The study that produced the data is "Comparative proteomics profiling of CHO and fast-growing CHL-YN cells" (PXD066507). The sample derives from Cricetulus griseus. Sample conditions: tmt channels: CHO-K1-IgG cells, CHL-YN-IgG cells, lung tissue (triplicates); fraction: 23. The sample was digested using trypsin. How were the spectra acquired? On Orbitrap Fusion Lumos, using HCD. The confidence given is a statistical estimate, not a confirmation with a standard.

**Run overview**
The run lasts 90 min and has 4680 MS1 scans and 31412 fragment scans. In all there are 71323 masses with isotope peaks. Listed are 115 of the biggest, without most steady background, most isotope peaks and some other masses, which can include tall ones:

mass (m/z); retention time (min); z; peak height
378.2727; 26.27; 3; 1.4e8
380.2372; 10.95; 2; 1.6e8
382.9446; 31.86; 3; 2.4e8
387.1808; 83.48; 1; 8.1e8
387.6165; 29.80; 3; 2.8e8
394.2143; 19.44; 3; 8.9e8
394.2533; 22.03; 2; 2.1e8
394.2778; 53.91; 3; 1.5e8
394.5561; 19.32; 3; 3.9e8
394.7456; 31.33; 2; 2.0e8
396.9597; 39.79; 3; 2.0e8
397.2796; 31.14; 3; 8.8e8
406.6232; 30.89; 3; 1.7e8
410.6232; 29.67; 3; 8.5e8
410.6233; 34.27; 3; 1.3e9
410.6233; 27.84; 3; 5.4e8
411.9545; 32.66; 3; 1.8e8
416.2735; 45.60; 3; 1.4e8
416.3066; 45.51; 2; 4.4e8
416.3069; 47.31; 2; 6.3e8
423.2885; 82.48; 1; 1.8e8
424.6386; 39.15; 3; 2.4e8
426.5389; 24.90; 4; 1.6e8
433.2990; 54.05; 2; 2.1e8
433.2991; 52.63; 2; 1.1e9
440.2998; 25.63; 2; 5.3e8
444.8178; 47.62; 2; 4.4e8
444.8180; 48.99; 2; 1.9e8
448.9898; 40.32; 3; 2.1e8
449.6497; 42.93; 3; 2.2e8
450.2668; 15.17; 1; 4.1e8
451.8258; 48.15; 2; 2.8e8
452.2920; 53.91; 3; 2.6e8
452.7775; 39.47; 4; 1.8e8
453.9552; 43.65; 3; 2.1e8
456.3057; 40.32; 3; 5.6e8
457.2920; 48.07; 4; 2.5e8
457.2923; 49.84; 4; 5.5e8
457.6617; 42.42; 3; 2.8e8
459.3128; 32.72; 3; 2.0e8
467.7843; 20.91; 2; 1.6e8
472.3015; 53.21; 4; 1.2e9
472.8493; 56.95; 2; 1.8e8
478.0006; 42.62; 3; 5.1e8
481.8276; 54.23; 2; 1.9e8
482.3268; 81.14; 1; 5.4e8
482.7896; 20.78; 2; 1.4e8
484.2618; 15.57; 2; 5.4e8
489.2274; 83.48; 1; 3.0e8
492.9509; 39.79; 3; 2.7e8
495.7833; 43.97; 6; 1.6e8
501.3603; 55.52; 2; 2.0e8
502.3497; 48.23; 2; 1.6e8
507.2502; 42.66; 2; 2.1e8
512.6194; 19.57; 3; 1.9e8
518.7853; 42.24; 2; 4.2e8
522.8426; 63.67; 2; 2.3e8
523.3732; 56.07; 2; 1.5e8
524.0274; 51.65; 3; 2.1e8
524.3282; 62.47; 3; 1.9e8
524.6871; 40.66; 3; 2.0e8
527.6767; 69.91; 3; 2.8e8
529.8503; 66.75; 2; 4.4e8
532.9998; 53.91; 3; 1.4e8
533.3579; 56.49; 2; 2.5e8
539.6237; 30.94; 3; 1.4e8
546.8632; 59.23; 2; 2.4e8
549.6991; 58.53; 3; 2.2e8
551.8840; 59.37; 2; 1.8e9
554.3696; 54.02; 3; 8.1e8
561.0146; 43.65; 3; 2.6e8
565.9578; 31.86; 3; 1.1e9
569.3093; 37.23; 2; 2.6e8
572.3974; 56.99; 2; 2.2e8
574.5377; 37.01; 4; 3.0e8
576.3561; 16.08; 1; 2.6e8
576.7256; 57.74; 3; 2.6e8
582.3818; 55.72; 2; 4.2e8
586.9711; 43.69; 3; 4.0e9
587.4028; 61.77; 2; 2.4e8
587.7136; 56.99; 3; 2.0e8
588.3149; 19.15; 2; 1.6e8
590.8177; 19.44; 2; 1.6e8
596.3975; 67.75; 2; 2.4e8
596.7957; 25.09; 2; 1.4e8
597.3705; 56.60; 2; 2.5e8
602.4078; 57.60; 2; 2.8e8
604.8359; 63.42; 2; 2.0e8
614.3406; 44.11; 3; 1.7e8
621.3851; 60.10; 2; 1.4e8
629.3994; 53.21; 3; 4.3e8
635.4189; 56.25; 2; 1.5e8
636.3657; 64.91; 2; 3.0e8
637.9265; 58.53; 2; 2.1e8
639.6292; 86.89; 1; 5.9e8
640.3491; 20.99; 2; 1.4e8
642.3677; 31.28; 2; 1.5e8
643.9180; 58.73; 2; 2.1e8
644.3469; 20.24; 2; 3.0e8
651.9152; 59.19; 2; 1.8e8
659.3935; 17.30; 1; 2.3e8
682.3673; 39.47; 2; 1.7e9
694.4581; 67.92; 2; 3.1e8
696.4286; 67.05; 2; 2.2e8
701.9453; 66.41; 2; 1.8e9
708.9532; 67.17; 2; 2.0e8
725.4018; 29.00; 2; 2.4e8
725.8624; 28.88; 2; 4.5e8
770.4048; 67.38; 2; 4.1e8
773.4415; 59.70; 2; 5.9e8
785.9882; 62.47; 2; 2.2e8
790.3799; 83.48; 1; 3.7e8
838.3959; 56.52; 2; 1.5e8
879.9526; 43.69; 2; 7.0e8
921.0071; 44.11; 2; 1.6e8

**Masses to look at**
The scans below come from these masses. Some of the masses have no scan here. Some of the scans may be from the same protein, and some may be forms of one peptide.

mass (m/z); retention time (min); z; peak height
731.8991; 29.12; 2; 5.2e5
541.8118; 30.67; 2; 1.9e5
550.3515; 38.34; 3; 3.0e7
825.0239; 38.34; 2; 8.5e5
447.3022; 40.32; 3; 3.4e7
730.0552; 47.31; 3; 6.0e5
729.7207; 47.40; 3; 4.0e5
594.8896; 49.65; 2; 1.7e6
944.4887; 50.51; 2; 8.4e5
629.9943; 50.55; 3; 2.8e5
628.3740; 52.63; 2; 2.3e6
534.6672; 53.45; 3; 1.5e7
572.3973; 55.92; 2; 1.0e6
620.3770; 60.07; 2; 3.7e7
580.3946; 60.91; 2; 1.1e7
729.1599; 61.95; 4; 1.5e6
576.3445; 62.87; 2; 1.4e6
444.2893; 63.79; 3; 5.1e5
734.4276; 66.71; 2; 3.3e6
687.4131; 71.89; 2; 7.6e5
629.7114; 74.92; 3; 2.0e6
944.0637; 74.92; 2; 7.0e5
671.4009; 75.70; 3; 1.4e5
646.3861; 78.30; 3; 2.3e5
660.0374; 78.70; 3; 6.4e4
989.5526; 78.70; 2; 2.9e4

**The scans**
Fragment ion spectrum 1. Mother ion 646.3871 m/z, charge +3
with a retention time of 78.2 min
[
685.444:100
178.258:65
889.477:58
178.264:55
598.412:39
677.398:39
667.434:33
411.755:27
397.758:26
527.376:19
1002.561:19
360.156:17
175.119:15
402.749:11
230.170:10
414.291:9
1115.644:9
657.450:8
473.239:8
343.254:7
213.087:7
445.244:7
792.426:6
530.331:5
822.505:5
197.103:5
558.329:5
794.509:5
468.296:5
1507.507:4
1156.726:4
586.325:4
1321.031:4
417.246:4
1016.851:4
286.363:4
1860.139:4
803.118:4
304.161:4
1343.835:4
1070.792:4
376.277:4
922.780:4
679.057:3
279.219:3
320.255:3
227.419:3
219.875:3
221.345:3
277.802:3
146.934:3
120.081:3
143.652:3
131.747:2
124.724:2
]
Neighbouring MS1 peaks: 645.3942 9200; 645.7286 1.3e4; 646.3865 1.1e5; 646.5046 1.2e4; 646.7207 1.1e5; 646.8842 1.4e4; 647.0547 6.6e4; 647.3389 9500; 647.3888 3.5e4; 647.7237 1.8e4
Sequence: [+229.1629]-LALASHLLPDFLLER
Match confidence: 0.99
From: Interferon-related developmental regulator 2 (Ifrd2, A0A8C2LXX2)
Fragment annotation:
- 685.444: b(5)
- 889.477: y(7)
- 598.412: b(4)
- 677.398: y(5)
- 667.434: b(5)-H2O
- 411.755: b(6) 2+
- 527.376: b(3)
- 1002.561: y(8)
- 360.156: internal-PDF
- 175.119: y(1)
- 402.749: b(6)-H2O 2+
- 230.170: whole tag
- 414.291: b(2)
- 1115.644: y(9)
- 657.450: a(5)
- 473.239: internal-LPDF
- 343.254: b(1)
- 213.087: internal-PD
- 445.244: y(7) 2+
- 792.426: y(6)
- 530.331: y(4)
- 822.505: b(6)
- 558.329: y(9) 2+
- 794.509: a(6)
- 468.296: b(7) 2+
- 586.325: internal-PDFLL
- 417.246: y(3)
- 304.161: y(2)
- 120.081: imm(F)

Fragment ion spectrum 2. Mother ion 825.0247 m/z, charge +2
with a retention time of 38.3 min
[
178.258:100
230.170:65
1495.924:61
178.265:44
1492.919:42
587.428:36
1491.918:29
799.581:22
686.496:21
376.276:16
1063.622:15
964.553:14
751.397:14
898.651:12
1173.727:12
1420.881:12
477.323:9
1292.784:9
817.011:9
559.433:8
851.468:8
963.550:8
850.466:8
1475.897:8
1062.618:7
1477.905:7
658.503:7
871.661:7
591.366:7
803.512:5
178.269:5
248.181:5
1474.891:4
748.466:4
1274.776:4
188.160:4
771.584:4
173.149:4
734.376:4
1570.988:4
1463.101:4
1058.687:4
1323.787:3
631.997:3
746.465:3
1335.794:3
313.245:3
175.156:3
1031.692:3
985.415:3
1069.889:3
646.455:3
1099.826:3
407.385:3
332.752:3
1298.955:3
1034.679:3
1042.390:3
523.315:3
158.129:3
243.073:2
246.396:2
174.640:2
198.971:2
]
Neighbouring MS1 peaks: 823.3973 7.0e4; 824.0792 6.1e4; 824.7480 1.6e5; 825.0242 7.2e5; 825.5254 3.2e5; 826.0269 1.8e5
Sequence: [+229.1629]-K[+229.1629]VIVC[+57.0215]NTK[+229.1629]
Match confidence: 0.99
From: Galectin (Lgals3, A0A8C2MX39)
Fragment annotation:
- 230.170: whole tag
- 587.428: b(1)
- 799.581: b(3)
- 686.496: b(2)
- 376.276: y(1)
- 751.397: y(4)
- 898.651: b(4)
- 477.323: y(2)
- 559.433: a(1)
- 851.468: y(5) isotope
- 963.550: y(6)
- 850.466: y(5)
- 1062.618: y(7)
- 658.503: a(2)
- 591.366: y(3)
- 771.584: a(3)
- 734.376: y(4)-NH3
- 1058.687: b(5)

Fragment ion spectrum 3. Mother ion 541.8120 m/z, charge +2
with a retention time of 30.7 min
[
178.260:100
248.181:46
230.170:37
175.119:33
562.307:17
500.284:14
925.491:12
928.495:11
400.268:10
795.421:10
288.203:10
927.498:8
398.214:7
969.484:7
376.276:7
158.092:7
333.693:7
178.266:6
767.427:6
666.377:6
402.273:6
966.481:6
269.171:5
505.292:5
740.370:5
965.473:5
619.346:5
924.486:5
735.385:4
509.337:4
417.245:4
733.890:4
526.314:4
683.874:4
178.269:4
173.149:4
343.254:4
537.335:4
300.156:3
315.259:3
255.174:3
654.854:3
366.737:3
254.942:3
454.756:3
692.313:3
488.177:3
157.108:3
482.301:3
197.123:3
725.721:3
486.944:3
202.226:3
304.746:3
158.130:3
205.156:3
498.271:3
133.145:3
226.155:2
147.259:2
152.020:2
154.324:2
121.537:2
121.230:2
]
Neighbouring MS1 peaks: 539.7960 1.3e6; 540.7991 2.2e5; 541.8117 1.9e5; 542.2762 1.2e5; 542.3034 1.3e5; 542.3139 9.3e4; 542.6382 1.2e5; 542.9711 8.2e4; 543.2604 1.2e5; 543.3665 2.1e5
Sequence: [+229.1629]-LGHEELR
Match confidence: 0.99
From: Arf-GAP with Rho-GAP domain, ANK repeat and PH domain-containing protein 3 (Arap3, A0A8C2MQB4)
Fragment annotation:
- 230.170: whole tag
- 175.119: y(1)
- 795.421: b(5)
- 288.203: y(2)
- 398.214: b(5) 2+
- 158.092: y(1)-NH3
- 333.693: b(4) 2+
- 767.427: a(5)
- 666.377: b(4)
- 740.370: y(6)
- 509.337: a(3)
- 417.245: y(3)
- 343.254: b(1)
- 537.335: b(3)
- 315.259: a(1)
- 454.756: b(6) 2+
- 157.108: y(1)-H2O

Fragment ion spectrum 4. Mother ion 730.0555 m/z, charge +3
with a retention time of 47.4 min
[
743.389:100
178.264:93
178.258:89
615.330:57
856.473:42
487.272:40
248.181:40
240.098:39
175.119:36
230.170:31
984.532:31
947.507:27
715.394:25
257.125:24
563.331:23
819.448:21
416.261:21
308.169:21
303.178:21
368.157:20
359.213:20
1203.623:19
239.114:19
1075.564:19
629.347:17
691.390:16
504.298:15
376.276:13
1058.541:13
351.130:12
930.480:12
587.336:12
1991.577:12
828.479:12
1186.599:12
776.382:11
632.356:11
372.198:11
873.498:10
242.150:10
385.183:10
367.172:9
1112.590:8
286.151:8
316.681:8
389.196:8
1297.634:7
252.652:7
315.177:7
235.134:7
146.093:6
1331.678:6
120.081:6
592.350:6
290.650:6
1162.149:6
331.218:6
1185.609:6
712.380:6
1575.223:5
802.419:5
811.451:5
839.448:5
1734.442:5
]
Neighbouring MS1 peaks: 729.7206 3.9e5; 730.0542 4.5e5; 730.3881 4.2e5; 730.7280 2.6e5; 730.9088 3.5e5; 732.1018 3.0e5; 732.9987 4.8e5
Sequence: [+229.1629]-EQQQLQQQQQQFLQR via the M+1 peak
Match confidence: 0.99
From: Calnexin (H671_7g18220, A0A061I3K8)
Fragment annotation:
- 743.389: b(4)
- 615.330: b(3)
- 856.473: b(5)
- 487.272: b(2)
- 175.119: y(1)
- 230.170: whole tag
- 984.532: b(6)
- 947.507: y(7)
- 715.394: a(4)
- 257.125: internal-QQ
- 563.331: y(4)
- 819.448: y(6)
- 416.261: y(3)
- 303.178: y(2)
- 359.213: b(1)
- 1203.623: y(9)
- 1075.564: y(8)
- 691.390: y(5)
- 1058.541: y(8)-NH3
- 930.480: y(7)-NH3
- 587.336: a(3)
- 828.479: a(5)
- 1186.599: y(9)-NH3
- 242.150: internal-QL
- 385.183: internal-QQQ
- 1112.590: b(7)
- 286.151: y(2)-NH3
- 1331.678: y(10)
- 120.081: imm(F)
- 331.218: a(1)
- 802.419: y(6)-NH3
- 839.448: b(5)-NH3

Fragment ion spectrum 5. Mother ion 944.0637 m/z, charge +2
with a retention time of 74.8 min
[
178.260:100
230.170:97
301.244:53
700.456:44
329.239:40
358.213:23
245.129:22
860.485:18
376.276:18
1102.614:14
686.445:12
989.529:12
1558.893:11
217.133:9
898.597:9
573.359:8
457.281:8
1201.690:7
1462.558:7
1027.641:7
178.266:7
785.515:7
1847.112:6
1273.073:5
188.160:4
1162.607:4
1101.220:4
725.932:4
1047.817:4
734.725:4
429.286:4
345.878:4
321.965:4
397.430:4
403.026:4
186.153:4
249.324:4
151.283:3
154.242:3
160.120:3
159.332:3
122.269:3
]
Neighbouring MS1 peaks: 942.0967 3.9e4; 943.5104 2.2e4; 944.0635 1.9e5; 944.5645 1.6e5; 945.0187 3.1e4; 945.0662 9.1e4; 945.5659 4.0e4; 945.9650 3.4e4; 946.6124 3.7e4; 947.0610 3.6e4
Sequence: [+229.1629]-VPFLVLEC[+57.0215]PNLK[+229.1629]
Match confidence: 0.99
From: Oligosaccharyltransferase complex subunit (Ostc, A0A8C2LXK8)
Fragment annotation:
- 230.170: whole tag
- 301.244: a(1)
- 700.456: y(4)
- 329.239: b(1)
- 358.213: internal-PFL
- 245.129: internal-PF
- 860.485: y(5)
- 376.276: y(1)
- 1102.614: y(7)
- 686.445: b(4)
- 989.529: y(6)
- 1558.893: y(11)
- 217.133: internal-PF-CO
- 898.597: b(6)
- 573.359: b(3)
- 457.281: internal-PFLV
- 1201.690: y(8)
- 1027.641: b(7)
- 785.515: b(5)

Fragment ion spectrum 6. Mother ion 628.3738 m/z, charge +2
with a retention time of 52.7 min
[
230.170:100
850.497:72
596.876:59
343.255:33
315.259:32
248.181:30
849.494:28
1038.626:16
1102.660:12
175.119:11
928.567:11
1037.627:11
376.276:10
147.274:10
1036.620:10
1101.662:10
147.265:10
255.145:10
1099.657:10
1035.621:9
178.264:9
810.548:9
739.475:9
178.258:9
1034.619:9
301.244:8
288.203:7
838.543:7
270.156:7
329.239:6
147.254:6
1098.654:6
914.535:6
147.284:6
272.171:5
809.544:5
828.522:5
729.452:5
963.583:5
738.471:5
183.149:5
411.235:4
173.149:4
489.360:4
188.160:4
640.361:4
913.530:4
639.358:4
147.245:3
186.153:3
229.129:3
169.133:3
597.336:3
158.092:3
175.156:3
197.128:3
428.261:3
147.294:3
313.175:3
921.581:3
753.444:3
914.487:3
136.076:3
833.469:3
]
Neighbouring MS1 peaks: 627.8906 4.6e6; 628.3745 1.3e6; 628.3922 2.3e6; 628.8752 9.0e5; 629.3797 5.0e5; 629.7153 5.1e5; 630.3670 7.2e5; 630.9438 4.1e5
Sequence: [+229.1629]-LPLAGGVM[+15.9949]PR
Match confidence: 0.90
From: Galectin (Lgals3, A0A8C2MX39)
Fragment annotation:
- 230.170: whole tag
- 343.255: b(1)
- 315.259: a(1)
- 849.494: y(9)-CH4SO
- 175.119: y(1)
- 255.145: y(2)-NH3
- 272.171: y(2)
- 738.471: b(6)
- 639.358: y(7)-CH4SO
- 158.092: y(1)-NH3

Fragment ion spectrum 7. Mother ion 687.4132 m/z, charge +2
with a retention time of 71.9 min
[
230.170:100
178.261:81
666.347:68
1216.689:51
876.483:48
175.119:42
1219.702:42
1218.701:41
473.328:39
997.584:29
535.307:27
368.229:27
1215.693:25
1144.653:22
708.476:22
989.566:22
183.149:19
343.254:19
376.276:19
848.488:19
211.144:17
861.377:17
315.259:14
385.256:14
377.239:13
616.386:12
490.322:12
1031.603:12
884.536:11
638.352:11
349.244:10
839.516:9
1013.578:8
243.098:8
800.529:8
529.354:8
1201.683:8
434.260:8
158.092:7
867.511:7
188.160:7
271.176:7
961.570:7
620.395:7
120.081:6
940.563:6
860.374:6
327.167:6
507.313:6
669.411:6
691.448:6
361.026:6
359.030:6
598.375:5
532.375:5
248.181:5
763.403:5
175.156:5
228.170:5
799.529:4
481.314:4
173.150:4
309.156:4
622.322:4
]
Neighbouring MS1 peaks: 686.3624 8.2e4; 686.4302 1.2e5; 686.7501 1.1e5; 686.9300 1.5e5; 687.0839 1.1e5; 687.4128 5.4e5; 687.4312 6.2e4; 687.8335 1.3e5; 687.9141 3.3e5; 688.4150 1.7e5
Sequence: [+229.1629]-FGTMPLLPIR
Match confidence: 0.99
From: Arf-GAP with Rho-GAP domain, ANK repeat and PH domain-containing protein 3 (Arap3, A0A8C2MQB4)
Fragment annotation:
- 230.170: whole tag
- 666.347: b(4)
- 876.483: b(6)
- 175.119: y(1)
- 997.584: y(9)
- 535.307: b(3)
- 368.229: y(3)-NH3
- 708.476: y(6)
- 989.566: b(7)
- 848.488: a(6)
- 385.256: y(3)
- 377.239: b(1)
- 638.352: a(4)
- 349.244: a(1)
- 839.516: y(7)
- 434.260: b(2)
- 158.092: y(1)-NH3
- 271.176: y(2)-NH3
- 961.570: a(7)
- 120.081: imm(F)
- 940.563: y(8)
- 507.313: a(3)
- 691.448: y(6)-NH3
- 763.403: b(5)
- 481.314: y(4)-NH3

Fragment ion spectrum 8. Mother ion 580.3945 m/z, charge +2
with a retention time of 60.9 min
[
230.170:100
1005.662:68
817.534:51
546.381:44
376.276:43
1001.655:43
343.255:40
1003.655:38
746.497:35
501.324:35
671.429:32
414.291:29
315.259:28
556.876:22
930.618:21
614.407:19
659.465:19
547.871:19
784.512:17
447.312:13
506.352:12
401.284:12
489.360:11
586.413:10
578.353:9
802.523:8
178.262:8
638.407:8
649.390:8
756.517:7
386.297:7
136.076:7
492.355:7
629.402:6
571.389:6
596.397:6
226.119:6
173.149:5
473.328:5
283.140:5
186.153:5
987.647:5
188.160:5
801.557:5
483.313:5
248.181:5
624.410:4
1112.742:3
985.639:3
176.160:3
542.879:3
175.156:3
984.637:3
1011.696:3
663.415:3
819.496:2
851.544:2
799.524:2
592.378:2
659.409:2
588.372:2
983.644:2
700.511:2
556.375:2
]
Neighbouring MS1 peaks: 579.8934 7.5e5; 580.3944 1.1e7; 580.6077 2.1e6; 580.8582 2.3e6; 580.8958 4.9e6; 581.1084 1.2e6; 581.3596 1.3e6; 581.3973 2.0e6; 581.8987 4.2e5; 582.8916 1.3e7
Sequence: [+229.1629]-LASLGLK[+229.1629]
Match confidence: 0.80
Competing matches: [+229.1629]-LASLGIK[+229.1629] (confidence 0.15)
From: Serine/threonine-protein phosphatase PGAM5, mitochondrial (I79_008141, G3HCD3)
Fragment annotation, assuming the first:
- 230.170: whole tag
- 817.534: y(6)
- 546.381: y(3)
- 376.276: y(1)
- 343.255: b(1)
- 746.497: y(5)
- 501.324: b(3)
- 671.429: b(5)
- 414.291: b(2)
- 315.259: a(1)
- 614.407: b(4)
- 659.465: y(4)
- 784.512: b(6)
- 489.360: y(2)
- 586.413: a(4)
- 756.517: a(6)
- 386.297: a(2)
- 571.389: p-H2O 2+
- 596.397: b(4)-H2O
- 473.328: a(3)
- 483.313: b(3)-H2O
- 799.524: y(6)-H2O

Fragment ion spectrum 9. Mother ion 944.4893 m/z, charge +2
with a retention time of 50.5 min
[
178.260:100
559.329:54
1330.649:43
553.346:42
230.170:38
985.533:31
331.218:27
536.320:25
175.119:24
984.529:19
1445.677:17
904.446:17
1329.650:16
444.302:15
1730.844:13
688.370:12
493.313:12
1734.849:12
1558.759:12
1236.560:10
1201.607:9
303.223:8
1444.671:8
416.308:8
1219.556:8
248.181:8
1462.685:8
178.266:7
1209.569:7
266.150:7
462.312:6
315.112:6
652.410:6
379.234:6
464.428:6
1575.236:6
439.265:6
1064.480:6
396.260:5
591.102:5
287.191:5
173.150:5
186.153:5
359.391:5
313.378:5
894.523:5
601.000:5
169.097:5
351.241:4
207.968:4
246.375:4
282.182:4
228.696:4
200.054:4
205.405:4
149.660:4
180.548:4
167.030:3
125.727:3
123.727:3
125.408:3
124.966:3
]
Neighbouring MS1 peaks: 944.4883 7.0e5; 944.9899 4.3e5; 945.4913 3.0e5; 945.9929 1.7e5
Sequence: [+229.1629]-TLN[+0.9840]ETDC[+57.0215]ATVPPAIR
Match confidence: 0.99
From: Succinate dehydrogenase [ubiquinone] flavoprotein subunit, mitochondrial (Sdha, A0A3L7I877)
Fragment annotation:
- 559.329: b(3)
- 553.346: y(5)
- 230.170: whole tag
- 331.218: b(1)
- 536.320: y(5)-NH3
- 175.119: y(1)
- 984.529: y(9)
- 904.446: b(6)
- 1329.650: y(12)
- 444.302: b(2)
- 688.370: b(4)
- 1236.560: b(9)
- 303.223: a(1)
- 1444.671: y(13)
- 416.308: a(2)
- 266.150: internal-PPA
- 652.410: y(6)
- 379.234: internal-PPAI
- 439.265: y(4)-NH3
- 1064.480: b(7)
- 169.097: internal-PA
- 282.182: internal-PAI

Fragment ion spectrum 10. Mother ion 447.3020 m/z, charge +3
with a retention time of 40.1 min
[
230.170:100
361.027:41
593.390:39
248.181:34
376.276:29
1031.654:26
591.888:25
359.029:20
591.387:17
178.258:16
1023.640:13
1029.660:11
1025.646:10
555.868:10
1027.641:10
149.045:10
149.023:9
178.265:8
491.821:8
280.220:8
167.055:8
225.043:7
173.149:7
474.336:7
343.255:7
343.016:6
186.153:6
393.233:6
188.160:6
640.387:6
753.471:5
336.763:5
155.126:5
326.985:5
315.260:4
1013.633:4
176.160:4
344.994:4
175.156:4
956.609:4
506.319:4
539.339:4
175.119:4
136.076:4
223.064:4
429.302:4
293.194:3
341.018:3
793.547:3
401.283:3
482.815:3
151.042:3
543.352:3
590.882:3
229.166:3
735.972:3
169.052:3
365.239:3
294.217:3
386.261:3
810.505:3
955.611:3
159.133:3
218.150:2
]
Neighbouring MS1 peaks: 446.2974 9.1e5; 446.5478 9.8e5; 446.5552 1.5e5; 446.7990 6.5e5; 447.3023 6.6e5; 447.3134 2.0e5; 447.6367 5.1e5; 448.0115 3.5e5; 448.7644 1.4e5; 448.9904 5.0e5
Sequence: unassigned

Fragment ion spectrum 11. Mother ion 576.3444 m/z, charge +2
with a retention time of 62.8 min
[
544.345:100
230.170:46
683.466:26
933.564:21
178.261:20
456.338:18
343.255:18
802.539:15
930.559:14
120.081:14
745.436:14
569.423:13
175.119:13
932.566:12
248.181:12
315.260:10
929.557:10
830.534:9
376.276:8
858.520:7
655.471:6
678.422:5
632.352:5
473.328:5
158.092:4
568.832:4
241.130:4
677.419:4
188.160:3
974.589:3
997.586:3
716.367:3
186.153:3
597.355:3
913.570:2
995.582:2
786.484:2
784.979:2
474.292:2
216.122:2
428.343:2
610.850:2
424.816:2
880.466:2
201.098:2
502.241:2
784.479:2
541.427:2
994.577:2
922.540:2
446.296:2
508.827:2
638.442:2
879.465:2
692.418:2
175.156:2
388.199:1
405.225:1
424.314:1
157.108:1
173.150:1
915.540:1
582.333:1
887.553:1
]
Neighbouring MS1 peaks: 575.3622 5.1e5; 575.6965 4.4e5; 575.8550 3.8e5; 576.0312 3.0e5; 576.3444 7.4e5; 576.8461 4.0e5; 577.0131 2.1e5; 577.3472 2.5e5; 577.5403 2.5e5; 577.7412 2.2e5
Sequence: [+229.1629]-IILNFM[+15.9949]R
Match confidence: 0.95
From: Galectin (Lgals3, A0A8C2MX39)
Fragment annotation:
- 544.345: p-CH4SO 2+
- 230.170: whole tag
- 683.466: b(4)
- 456.338: b(2)
- 343.255: b(1)
- 802.539: a(5)
- 120.081: imm(F)
- 745.436: y(6)-CH4SO
- 569.423: b(3)
- 175.119: y(1)
- 315.260: a(1)
- 830.534: b(5)
- 655.471: a(4)
- 632.352: y(5)-CH4SO
- 158.092: y(1)-NH3
- 913.570: b(6)-CH4SO
- 428.343: a(2)
- 541.427: a(3)
- 405.225: y(6) 2+
- 157.108: y(1)-H2O

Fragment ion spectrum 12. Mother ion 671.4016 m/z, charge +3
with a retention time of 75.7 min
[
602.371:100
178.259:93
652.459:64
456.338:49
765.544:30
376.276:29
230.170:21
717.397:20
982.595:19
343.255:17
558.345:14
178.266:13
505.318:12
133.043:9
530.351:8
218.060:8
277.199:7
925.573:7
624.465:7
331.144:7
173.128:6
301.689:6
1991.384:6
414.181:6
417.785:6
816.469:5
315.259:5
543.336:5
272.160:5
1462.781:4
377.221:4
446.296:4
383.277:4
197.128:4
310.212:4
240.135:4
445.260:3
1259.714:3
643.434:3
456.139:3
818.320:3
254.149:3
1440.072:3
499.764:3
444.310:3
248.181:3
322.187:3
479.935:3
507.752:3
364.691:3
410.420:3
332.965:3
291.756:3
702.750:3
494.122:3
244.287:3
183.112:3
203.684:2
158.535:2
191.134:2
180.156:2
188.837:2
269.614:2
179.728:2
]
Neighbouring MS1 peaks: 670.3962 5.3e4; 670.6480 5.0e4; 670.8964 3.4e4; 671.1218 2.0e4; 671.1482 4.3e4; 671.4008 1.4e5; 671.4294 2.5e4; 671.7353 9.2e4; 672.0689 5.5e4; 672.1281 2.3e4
Sequence: [+229.1629]-ILPVLC[+57.0215]GLTVDPEK[+229.1629]
Match confidence: 0.99
From: N-terminal kinase-like protein (Scyl1, G3IGT2)
Fragment annotation:
- 602.371: y(3)
- 652.459: b(4)
- 456.338: b(2)
- 765.544: b(5)
- 376.276: y(1)
- 230.170: whole tag
- 717.397: y(4)
- 982.595: b(7)
- 343.255: b(1)
- 505.318: y(2)
- 133.043: imm(C(cam))
- 218.060: internal-C[+57.0215]G
- 925.573: b(6)
- 624.465: a(4)
- 331.144: internal-LC[+57.0215]G
- 301.689: y(3) 2+
- 816.469: y(5)
- 315.259: a(1)
- 272.160: internal-GLT
- 197.128: internal-PV
- 310.212: internal-LPV
- 254.149: internal-GLT-H2O

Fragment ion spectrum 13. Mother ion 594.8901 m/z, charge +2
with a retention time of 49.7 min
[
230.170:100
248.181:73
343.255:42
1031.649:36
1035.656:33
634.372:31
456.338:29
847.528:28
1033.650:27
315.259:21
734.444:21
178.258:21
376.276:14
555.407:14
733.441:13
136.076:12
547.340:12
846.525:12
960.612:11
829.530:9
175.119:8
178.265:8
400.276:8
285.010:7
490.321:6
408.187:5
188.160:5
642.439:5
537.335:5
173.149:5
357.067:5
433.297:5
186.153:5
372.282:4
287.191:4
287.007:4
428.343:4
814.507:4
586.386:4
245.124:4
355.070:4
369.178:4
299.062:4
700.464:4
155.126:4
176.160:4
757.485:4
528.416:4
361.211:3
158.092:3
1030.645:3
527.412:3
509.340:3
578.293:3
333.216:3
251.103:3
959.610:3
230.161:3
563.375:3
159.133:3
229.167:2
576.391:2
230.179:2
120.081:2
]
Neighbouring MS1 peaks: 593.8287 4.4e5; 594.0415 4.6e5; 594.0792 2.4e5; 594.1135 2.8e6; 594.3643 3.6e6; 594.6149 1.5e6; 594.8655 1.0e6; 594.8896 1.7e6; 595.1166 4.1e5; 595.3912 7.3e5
Sequence: [+229.1629]-LLVSGGGK[+229.1629]
Match confidence: 0.99
From: alanine transaminase (Gpt2, A0A061IBG9)
Fragment annotation:
- 230.170: whole tag
- 343.255: b(1)
- 634.372: y(5)
- 456.338: b(2)
- 315.259: a(1)
- 376.276: y(1)
- 555.407: b(3)
- 733.441: y(6)
- 547.340: y(4)
- 846.525: y(7)
- 490.321: y(3)
- 642.439: b(4)
- 433.297: y(2)
- 428.343: a(2)
- 527.412: a(3)

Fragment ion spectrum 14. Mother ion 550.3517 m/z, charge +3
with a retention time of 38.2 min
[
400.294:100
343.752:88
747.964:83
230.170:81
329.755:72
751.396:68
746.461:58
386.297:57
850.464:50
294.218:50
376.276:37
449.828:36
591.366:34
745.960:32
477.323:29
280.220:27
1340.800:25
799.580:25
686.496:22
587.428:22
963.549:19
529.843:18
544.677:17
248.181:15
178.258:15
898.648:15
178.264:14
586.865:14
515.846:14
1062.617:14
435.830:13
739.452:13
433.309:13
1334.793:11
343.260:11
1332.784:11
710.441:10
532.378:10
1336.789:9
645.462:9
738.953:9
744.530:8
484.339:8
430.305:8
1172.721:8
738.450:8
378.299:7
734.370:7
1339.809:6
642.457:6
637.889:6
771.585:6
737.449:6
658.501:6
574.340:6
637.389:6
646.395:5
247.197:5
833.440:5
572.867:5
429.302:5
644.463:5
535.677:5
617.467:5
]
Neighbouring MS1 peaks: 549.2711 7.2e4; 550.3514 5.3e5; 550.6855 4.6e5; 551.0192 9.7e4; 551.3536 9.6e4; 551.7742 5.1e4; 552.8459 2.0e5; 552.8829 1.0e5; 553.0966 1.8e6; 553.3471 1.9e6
The same neutral mass as scan 2, in a different charge state and at about the same time. Shared peaks include scan 2's b(4), y(1), y(2), y(3), y(4), y(5), y(6) and y(7).
Sequence: [+229.1629]-K[+229.1629]VIVC[+57.0215]NTK[+229.1629]
Match confidence: 0.99
From: Galectin (Lgals3, A0A8C2MX39)
Fragment annotation:
- 400.294: b(3) 2+
- 343.752: b(2) 2+
- 230.170: whole tag
- 751.396: y(4)
- 850.464: y(5)
- 294.218: b(1) 2+
- 376.276: y(1)
- 449.828: b(4) 2+
- 591.366: y(3)
- 477.323: y(2)
- 799.580: b(3)
- 686.496: b(2)
- 587.428: b(1)
- 963.549: y(6)
- 529.843: b(5) 2+
- 544.677: p-NH3 3+
- 898.648: b(4)
- 586.865: b(6) 2+
- 1062.617: y(7)
- 1172.721: b(6)
- 734.370: y(4)-NH3
- 637.889: b(7) 2+ isotope
- 771.585: a(3)
- 658.501: a(2)
- 574.340: y(3)-NH3
- 637.389: b(7) 2+
- 833.440: y(5)-NH3

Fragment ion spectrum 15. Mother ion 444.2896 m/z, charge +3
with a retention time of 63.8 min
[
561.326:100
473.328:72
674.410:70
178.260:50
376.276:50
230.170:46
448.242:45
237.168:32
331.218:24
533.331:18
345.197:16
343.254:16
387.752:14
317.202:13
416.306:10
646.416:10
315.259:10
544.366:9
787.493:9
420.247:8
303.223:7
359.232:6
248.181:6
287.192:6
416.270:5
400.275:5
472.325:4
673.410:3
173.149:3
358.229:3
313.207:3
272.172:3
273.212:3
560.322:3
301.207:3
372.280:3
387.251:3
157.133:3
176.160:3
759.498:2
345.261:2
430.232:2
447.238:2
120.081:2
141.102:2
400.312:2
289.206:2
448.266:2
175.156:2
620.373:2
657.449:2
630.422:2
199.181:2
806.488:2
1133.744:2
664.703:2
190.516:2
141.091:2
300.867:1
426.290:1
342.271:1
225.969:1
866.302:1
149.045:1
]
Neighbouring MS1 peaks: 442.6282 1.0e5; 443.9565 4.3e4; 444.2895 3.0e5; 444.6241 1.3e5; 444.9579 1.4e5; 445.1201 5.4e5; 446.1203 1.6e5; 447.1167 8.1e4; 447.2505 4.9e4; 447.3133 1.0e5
Sequence: [+229.1629]-SMLLLAPK[+229.1629]
Match confidence: 0.99
From: N-terminal kinase-like protein (Scyl1, G3IGT2)
Fragment annotation:
- 561.326: b(3)
- 473.328: y(2)
- 674.410: b(4)
- 376.276: y(1)
- 230.170: whole tag
- 448.242: b(2)
- 237.168: y(2) 2+
- 533.331: a(3)
- 317.202: b(1)
- 646.416: a(4)
- 544.366: y(3)
- 787.493: b(5)
- 420.247: a(2)
- 759.498: a(5)
- 430.232: b(2)-H2O
- 289.206: a(1)
- 657.449: y(4)

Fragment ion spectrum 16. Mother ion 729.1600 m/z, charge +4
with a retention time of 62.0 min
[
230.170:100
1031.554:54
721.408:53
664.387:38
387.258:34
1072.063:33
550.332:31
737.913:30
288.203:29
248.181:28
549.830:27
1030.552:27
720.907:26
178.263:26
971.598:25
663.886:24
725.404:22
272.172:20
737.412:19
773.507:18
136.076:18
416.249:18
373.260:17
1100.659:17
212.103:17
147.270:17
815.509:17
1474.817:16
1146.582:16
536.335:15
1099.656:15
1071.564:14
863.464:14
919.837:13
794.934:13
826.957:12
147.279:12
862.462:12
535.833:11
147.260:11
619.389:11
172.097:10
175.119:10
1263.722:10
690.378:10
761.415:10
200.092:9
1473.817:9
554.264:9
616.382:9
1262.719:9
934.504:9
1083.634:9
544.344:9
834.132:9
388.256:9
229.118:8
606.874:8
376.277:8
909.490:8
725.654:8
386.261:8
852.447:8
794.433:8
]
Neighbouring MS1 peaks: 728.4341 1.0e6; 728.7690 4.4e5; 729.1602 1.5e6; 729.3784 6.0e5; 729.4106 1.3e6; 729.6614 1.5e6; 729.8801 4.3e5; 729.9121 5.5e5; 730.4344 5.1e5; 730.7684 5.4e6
Sequence: [+229.1629]-WK[+229.1629]PPMIDNPNYQGVWK[+229.1629]PR
Match confidence: 0.99
From: Calnexin (H671_7g18220, A0A061I3K8)
Fragment annotation:
- 230.170: whole tag
- 664.387: b(7) 2+ isotope
- 387.258: b(2) 2+
- 550.332: y(7) 2+
- 737.913: y(10) 2+ isotope
- 549.830: b(5) 2+
- 720.907: b(8) 2+
- 971.598: y(6)
- 663.886: b(7) 2+
- 272.172: y(2)
- 737.412: y(10) 2+
- 773.507: b(2)
- 136.076: imm(Y)
- 416.249: b(1)
- 1100.659: y(7) isotope
- 815.509: y(4)
- 1474.817: y(10) isotope
- 1099.656: y(7)
- 794.934: y(11) 2+ isotope
- 175.119: y(1)
- 1263.722: y(8) isotope
- 1473.817: y(10)
- 554.264: internal-PPMID
- 1262.719: y(8)
- 388.256: a(1)
- 794.433: y(11) 2+

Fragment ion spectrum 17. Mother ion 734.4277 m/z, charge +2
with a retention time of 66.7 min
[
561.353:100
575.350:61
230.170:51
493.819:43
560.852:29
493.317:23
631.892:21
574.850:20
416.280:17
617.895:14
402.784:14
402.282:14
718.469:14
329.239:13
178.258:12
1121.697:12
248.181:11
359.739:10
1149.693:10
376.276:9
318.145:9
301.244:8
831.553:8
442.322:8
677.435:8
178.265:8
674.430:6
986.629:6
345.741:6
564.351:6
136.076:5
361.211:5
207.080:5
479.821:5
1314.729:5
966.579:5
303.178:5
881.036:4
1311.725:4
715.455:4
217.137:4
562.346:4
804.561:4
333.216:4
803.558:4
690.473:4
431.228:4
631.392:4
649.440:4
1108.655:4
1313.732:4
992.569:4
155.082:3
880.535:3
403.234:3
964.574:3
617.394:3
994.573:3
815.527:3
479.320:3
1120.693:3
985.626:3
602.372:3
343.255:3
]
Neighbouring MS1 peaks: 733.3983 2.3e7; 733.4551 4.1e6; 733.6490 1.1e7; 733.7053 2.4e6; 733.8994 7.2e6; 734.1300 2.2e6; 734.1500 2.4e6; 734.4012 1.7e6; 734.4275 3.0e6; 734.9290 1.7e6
Sequence: [+229.1629]-MK[+229.1629]LPGYLMG
Match confidence: 0.90
From: Oligosaccharyltransferase complex subunit (Ostc, A0A8C2LXK8)
Fragment annotation:
- 230.170: whole tag
- 493.317: b(5) 2+
- 574.850: b(6) 2+
- 718.469: b(2)
- 831.553: b(3)
- 136.076: imm(Y)
- 361.211: b(1)
- 207.080: y(2)
- 804.561: a(3) isotope
- 333.216: a(1)
- 803.558: a(3)
- 690.473: a(2)
- 631.392: b(7) 2+
- 985.626: b(5)

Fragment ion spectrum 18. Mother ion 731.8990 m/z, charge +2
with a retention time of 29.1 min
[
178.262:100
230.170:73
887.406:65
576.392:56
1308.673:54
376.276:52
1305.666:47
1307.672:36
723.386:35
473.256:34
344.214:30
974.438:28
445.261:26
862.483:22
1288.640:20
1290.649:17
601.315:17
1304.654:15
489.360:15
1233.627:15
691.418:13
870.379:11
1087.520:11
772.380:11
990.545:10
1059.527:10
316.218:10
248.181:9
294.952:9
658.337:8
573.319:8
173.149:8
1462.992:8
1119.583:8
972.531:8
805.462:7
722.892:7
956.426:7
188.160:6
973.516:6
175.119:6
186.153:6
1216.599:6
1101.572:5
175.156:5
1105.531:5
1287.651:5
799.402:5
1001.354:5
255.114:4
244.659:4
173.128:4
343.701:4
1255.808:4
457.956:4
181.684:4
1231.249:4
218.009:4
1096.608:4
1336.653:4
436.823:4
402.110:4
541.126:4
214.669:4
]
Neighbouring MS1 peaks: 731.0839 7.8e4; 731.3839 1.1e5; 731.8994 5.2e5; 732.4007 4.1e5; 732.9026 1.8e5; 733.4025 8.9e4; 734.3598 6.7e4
Sequence: [+229.1629]-NEQGNDSIK[+229.1629]
Match confidence: 0.99
From: Dynamin-binding protein (LOC100752556, A0A8C2QCR3)
Fragment annotation:
- 230.170: whole tag
- 887.406: b(6)
- 576.392: y(3)
- 376.276: y(1)
- 723.386: p-NH3 2+
- 473.256: b(2)
- 344.214: b(1)
- 974.438: b(7)
- 445.261: a(2)
- 862.483: y(6)
- 601.315: b(3)
- 489.360: y(2)
- 691.418: y(4)
- 870.379: b(6)-NH3
- 1087.520: b(8)
- 772.380: b(5)
- 990.545: y(7)
- 1059.527: a(8)
- 316.218: a(1)
- 658.337: b(4)
- 573.319: a(3)
- 1119.583: y(8)
- 972.531: y(7)-H2O
- 805.462: y(5)
- 722.892: p-H2O 2+
- 956.426: b(7)-H2O
- 973.516: y(7)-NH3
- 1101.572: y(8)-H2O

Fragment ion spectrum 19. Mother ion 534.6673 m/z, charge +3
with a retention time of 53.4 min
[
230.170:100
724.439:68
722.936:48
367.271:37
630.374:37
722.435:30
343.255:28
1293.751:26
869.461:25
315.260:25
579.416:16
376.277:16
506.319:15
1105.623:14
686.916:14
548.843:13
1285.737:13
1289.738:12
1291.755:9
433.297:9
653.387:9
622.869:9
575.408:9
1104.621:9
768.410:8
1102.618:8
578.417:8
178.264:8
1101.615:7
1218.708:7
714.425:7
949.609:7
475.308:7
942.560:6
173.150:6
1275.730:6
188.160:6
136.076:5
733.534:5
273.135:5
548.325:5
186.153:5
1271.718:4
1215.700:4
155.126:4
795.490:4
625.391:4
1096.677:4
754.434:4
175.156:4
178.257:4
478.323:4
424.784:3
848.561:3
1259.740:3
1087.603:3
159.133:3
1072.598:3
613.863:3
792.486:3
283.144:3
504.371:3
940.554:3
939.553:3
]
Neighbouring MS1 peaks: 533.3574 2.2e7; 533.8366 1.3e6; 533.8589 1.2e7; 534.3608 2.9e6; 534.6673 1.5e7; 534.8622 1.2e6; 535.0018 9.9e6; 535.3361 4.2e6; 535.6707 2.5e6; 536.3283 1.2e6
Sequence: [+229.1629]-IYFTDK[+229.1629]K[+229.1629]
Match confidence: 0.99
From: Calnexin (H671_7g18220, A0A061I3K8)
Fragment annotation:
- 230.170: whole tag
- 367.271: y(2) 2+
- 630.374: y(6) 2+
- 343.255: b(1)
- 869.461: b(5)
- 315.260: a(1)
- 376.277: y(1)
- 506.319: b(2)
- 548.843: y(5) 2+
- 653.387: b(3)
- 949.609: y(4)
- 475.308: y(4) 2+
- 136.076: imm(Y)
- 733.534: y(2)
- 625.391: a(3)
- 1096.677: y(5)
- 754.434: b(4)
- 478.323: a(2)
- 424.784: y(3) 2+
- 848.561: y(3)
- 1259.740: y(6)
- 613.863: b(6) 2+

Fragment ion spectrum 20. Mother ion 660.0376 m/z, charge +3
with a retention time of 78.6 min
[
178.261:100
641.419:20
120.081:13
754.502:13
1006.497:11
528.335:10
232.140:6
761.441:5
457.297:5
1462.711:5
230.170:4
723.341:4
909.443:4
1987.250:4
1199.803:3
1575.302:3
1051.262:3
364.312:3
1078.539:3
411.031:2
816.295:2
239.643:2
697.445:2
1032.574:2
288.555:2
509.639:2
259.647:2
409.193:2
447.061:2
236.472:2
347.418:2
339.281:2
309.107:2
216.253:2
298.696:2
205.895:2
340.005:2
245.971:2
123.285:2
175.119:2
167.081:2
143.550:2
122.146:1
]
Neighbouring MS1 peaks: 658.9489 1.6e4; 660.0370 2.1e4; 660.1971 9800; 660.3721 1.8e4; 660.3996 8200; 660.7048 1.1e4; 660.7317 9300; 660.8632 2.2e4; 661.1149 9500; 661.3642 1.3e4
Sequence: [+229.1629]-NLALLFAPSVFQTDGR
Match confidence: 0.99
From: Arf-GAP with Rho-GAP domain, ANK repeat and PH domain-containing protein 3 (Arap3, A0A8C2MQB4)
Fragment annotation:
- 641.419: b(4)
- 120.081: imm(F)
- 754.502: b(5)
- 1006.497: y(9)
- 528.335: b(3)
- 232.140: y(2)
- 457.297: b(2)
- 230.170: whole tag
- 723.341: y(6)
- 909.443: y(8)
- 175.119: y(1)

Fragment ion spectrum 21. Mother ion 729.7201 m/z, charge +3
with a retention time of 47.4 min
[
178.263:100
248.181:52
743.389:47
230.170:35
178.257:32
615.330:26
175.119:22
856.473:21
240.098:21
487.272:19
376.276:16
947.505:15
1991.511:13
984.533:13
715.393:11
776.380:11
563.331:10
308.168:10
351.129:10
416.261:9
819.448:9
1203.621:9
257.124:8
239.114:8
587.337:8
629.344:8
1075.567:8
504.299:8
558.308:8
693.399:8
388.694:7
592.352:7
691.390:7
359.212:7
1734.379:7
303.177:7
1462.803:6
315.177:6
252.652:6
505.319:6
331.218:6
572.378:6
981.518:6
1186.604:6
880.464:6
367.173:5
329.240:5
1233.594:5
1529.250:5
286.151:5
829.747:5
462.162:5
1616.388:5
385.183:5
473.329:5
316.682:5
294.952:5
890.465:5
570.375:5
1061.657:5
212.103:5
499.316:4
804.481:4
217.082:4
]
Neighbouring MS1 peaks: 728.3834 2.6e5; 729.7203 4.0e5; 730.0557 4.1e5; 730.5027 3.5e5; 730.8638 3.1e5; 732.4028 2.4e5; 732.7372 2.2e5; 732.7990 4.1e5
Sequence: [+229.1629]-EQQQLQQQQQQFLQR
Match confidence: 0.99
From: Calnexin (H671_7g18220, A0A061I3K8)
Fragment annotation:
- 743.389: b(4)
- 230.170: whole tag
- 615.330: b(3)
- 175.119: y(1)
- 856.473: b(5)
- 487.272: b(2)
- 947.505: y(7)
- 984.533: b(6)
- 715.393: a(4)
- 563.331: y(4)
- 416.261: y(3)
- 819.448: y(6)
- 1203.621: y(9)
- 587.337: a(3)
- 1075.567: y(8)
- 691.390: y(5)
- 359.212: b(1)
- 303.177: y(2)
- 331.218: a(1)
- 1186.604: y(9)-NH3
- 286.151: y(2)-NH3
- 385.183: internal-QQQ

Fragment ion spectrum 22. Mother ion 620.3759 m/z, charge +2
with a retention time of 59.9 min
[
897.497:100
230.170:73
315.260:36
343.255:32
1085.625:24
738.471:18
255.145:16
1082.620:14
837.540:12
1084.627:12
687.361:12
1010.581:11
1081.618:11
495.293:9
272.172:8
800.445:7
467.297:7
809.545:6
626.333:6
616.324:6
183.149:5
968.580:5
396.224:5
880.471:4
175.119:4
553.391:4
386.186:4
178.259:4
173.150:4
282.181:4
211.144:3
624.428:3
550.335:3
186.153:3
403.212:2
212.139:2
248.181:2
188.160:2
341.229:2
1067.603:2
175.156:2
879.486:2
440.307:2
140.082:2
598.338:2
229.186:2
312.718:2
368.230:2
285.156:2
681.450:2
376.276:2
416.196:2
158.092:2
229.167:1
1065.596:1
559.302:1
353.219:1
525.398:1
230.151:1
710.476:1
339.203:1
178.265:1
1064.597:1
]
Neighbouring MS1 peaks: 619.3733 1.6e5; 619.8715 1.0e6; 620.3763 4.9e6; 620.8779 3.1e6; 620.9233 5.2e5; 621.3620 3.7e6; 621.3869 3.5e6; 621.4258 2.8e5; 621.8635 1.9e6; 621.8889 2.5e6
Against scan 6, this peptide measures about 16.00 Da lighter. Shared peaks include that scan's b(1), b(6), y(1) and y(2).
Sequence: [+229.1629]-LPLAGGVMPR
Match confidence: 0.99
From: Galectin (Lgals3, A0A8C2MX39)
Fragment annotation:
- 897.497: y(9)
- 230.170: whole tag
- 315.260: a(1)
- 343.255: b(1)
- 738.471: b(6)
- 255.145: y(2)-NH3
- 837.540: b(7)
- 687.361: y(7)
- 495.293: internal-PLAGGV
- 272.172: y(2)
- 800.445: y(8)
- 809.545: a(7)
- 616.324: y(6)
- 183.149: internal-PL-CO
- 968.580: b(8)
- 396.224: internal-PLAGG
- 880.471: y(9)-NH3
- 175.119: y(1)
- 553.391: b(3)
- 386.186: y(3)-NH3
- 282.181: internal-PLA
- 211.144: internal-PL
- 624.428: b(4)
- 403.212: y(3)
- 440.307: b(2)
- 285.156: internal-AGGV
- 681.450: b(5)
- 158.092: y(1)-NH3
- 559.302: y(5)
- 525.398: a(3)
- 710.476: a(6)
- 339.203: internal-PLAG

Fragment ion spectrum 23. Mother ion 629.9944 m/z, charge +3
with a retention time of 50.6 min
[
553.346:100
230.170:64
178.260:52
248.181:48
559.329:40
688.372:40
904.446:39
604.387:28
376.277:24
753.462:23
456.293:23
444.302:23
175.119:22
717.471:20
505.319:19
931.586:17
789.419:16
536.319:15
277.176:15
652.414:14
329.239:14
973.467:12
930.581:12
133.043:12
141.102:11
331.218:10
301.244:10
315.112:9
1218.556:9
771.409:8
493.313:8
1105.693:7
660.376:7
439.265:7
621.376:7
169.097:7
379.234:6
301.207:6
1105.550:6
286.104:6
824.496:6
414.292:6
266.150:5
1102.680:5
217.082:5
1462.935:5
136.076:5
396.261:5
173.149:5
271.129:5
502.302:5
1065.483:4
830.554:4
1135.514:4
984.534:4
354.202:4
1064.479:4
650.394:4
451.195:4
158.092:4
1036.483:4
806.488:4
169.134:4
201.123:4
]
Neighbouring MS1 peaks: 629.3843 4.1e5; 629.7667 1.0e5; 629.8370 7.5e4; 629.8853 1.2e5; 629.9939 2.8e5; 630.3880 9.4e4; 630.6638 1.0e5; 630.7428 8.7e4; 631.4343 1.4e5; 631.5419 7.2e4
Same neutral mass as scan 9, at another charge and at about the same time. The peaks in common include that scan's b(3), b(4), b(6), b(7), y(1), y(5), y(6) and y(9).
Sequence: [+229.1629]-TLN[+0.9840]ETDC[+57.0215]ATVPPAIR
Match confidence: 0.99
From: Succinate dehydrogenase [ubiquinone] flavoprotein subunit, mitochondrial (Sdha, A0A3L7I877)
Fragment annotation:
- 553.346: y(5)
- 230.170: whole tag
- 559.329: b(3)
- 688.372: b(4)
- 904.446: b(6)
- 753.462: y(7)
- 456.293: y(4)
- 444.302: b(2)
- 175.119: y(1)
- 789.419: b(5)
- 536.319: y(5)-NH3
- 277.176: y(5) 2+
- 652.414: y(6)
- 133.043: imm(C(cam))
- 141.102: internal-PA-CO
- 331.218: b(1)
- 1218.556: b(9)-H2O
- 771.409: b(5)-H2O
- 660.376: a(4)
- 439.265: y(4)-NH3
- 169.097: internal-PA
- 379.234: internal-PPAI
- 824.496: y(8)
- 266.150: internal-PPA
- 217.082: internal-TD
- 1065.483: b(7) isotope
- 1135.514: b(8)
- 984.534: y(9)
- 1064.479: b(7)
- 158.092: y(1)-NH3
- 1036.483: a(7)
- 806.488: y(8)-H2O
- 201.123: internal-TV

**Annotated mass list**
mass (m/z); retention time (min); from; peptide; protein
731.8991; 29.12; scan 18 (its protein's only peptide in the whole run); [+229.1629]-NEQGNDSIK[+229.1629]; Dynamin-binding protein (A0A8C2QCR3) (rests on one peptide)
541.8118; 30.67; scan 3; [+229.1629]-LGHEELR; Arap3
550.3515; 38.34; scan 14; [+229.1629]-K[+229.1629]VIVC[+57.0215]NTK[+229.1629]; Lgals3
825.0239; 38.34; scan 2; [+229.1629]-K[+229.1629]VIVC[+57.0215]NTK[+229.1629]; Lgals3
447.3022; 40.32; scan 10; unlabelled; -
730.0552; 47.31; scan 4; [+229.1629]-EQQQLQQQQQQFLQR via the M+1 peak; Calnexin (A0A061I3K8)
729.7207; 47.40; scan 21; [+229.1629]-EQQQLQQQQQQFLQR; Calnexin (A0A061I3K8)
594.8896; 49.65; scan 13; [+229.1629]-LLVSGGGK[+229.1629]; Gpt2
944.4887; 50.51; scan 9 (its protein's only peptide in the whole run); [+229.1629]-TLN[+0.9840]ETDC[+57.0215]ATVPPAIR; Sdha (rests on one peptide)
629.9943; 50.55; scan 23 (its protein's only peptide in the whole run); [+229.1629]-TLN[+0.9840]ETDC[+57.0215]ATVPPAIR; Sdha (rests on one peptide)
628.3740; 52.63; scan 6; [+229.1629]-LPLAGGVM[+15.9949]PR; Lgals3
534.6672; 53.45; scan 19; [+229.1629]-IYFTDK[+229.1629]K[+229.1629]; Calnexin (A0A061I3K8)
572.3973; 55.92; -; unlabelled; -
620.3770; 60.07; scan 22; [+229.1629]-LPLAGGVMPR; Lgals3
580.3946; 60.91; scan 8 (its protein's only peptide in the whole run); [+229.1629]-LASLGLK[+229.1629] (I or L uncertain); Serine/threonine-protein phosphatase PGAM5, mitochondrial (G3HCD3) (rests on one peptide)
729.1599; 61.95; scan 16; [+229.1629]-WK[+229.1629]PPMIDNPNYQGVWK[+229.1629]PR; Calnexin (A0A061I3K8)
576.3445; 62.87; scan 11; [+229.1629]-IILNFM[+15.9949]R; Lgals3
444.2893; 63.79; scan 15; [+229.1629]-SMLLLAPK[+229.1629]; Scyl1
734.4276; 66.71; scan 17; [+229.1629]-MK[+229.1629]LPGYLMG; Ostc
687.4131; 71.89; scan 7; [+229.1629]-FGTMPLLPIR; Arap3
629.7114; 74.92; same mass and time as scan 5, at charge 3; [+229.1629]-VPFLVLEC[+57.0215]PNLK[+229.1629]; Ostc
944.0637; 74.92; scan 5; [+229.1629]-VPFLVLEC[+57.0215]PNLK[+229.1629]; Ostc
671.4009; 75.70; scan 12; [+229.1629]-ILPVLC[+57.0215]GLTVDPEK[+229.1629]; Scyl1
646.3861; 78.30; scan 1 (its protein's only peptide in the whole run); [+229.1629]-LALASHLLPDFLLER; Ifrd2 (rests on one peptide)
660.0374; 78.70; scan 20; [+229.1629]-NLALLFAPSVFQTDGR; Arap3
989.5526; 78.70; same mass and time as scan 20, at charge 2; [+229.1629]-NLALLFAPSVFQTDGR; Arap3

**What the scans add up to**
- Scans 2, 6, 11, 14 and 22: 3 peptides of Galectin (Lgals3, A0A8C2MX39). These scans cover residues 131-140, 156-162 and 180-187 of its 261 residues.
- Scans 3, 7 and 20: 3 peptides of Arf-GAP with Rho-GAP domain, ANK repeat and PH domain-containing protein 3 (Arap3, A0A8C2MQB4). These scans cover residues 39-45, 1052-1067 and 1344-1353 of its 1538 residues.
- Scans 4, 16, 19 and 21: 3 peptides of Calnexin (H671_7g18220, A0A061I3K8). These scans cover residues 229-235, 384-401 and 1126-1140 of its 1479 residues.
- Scans 5 and 17: 2 peptides of Oligosaccharyltransferase complex subunit (Ostc, A0A8C2LXK8). These scans cover residues 7-18 and 141-149 of its 149 residues.
- Scans 12 and 15: 2 peptides of N-terminal kinase-like protein (Scyl1, G3IGT2). These scans cover residues 411-418 and 507-520 of its 805 residues.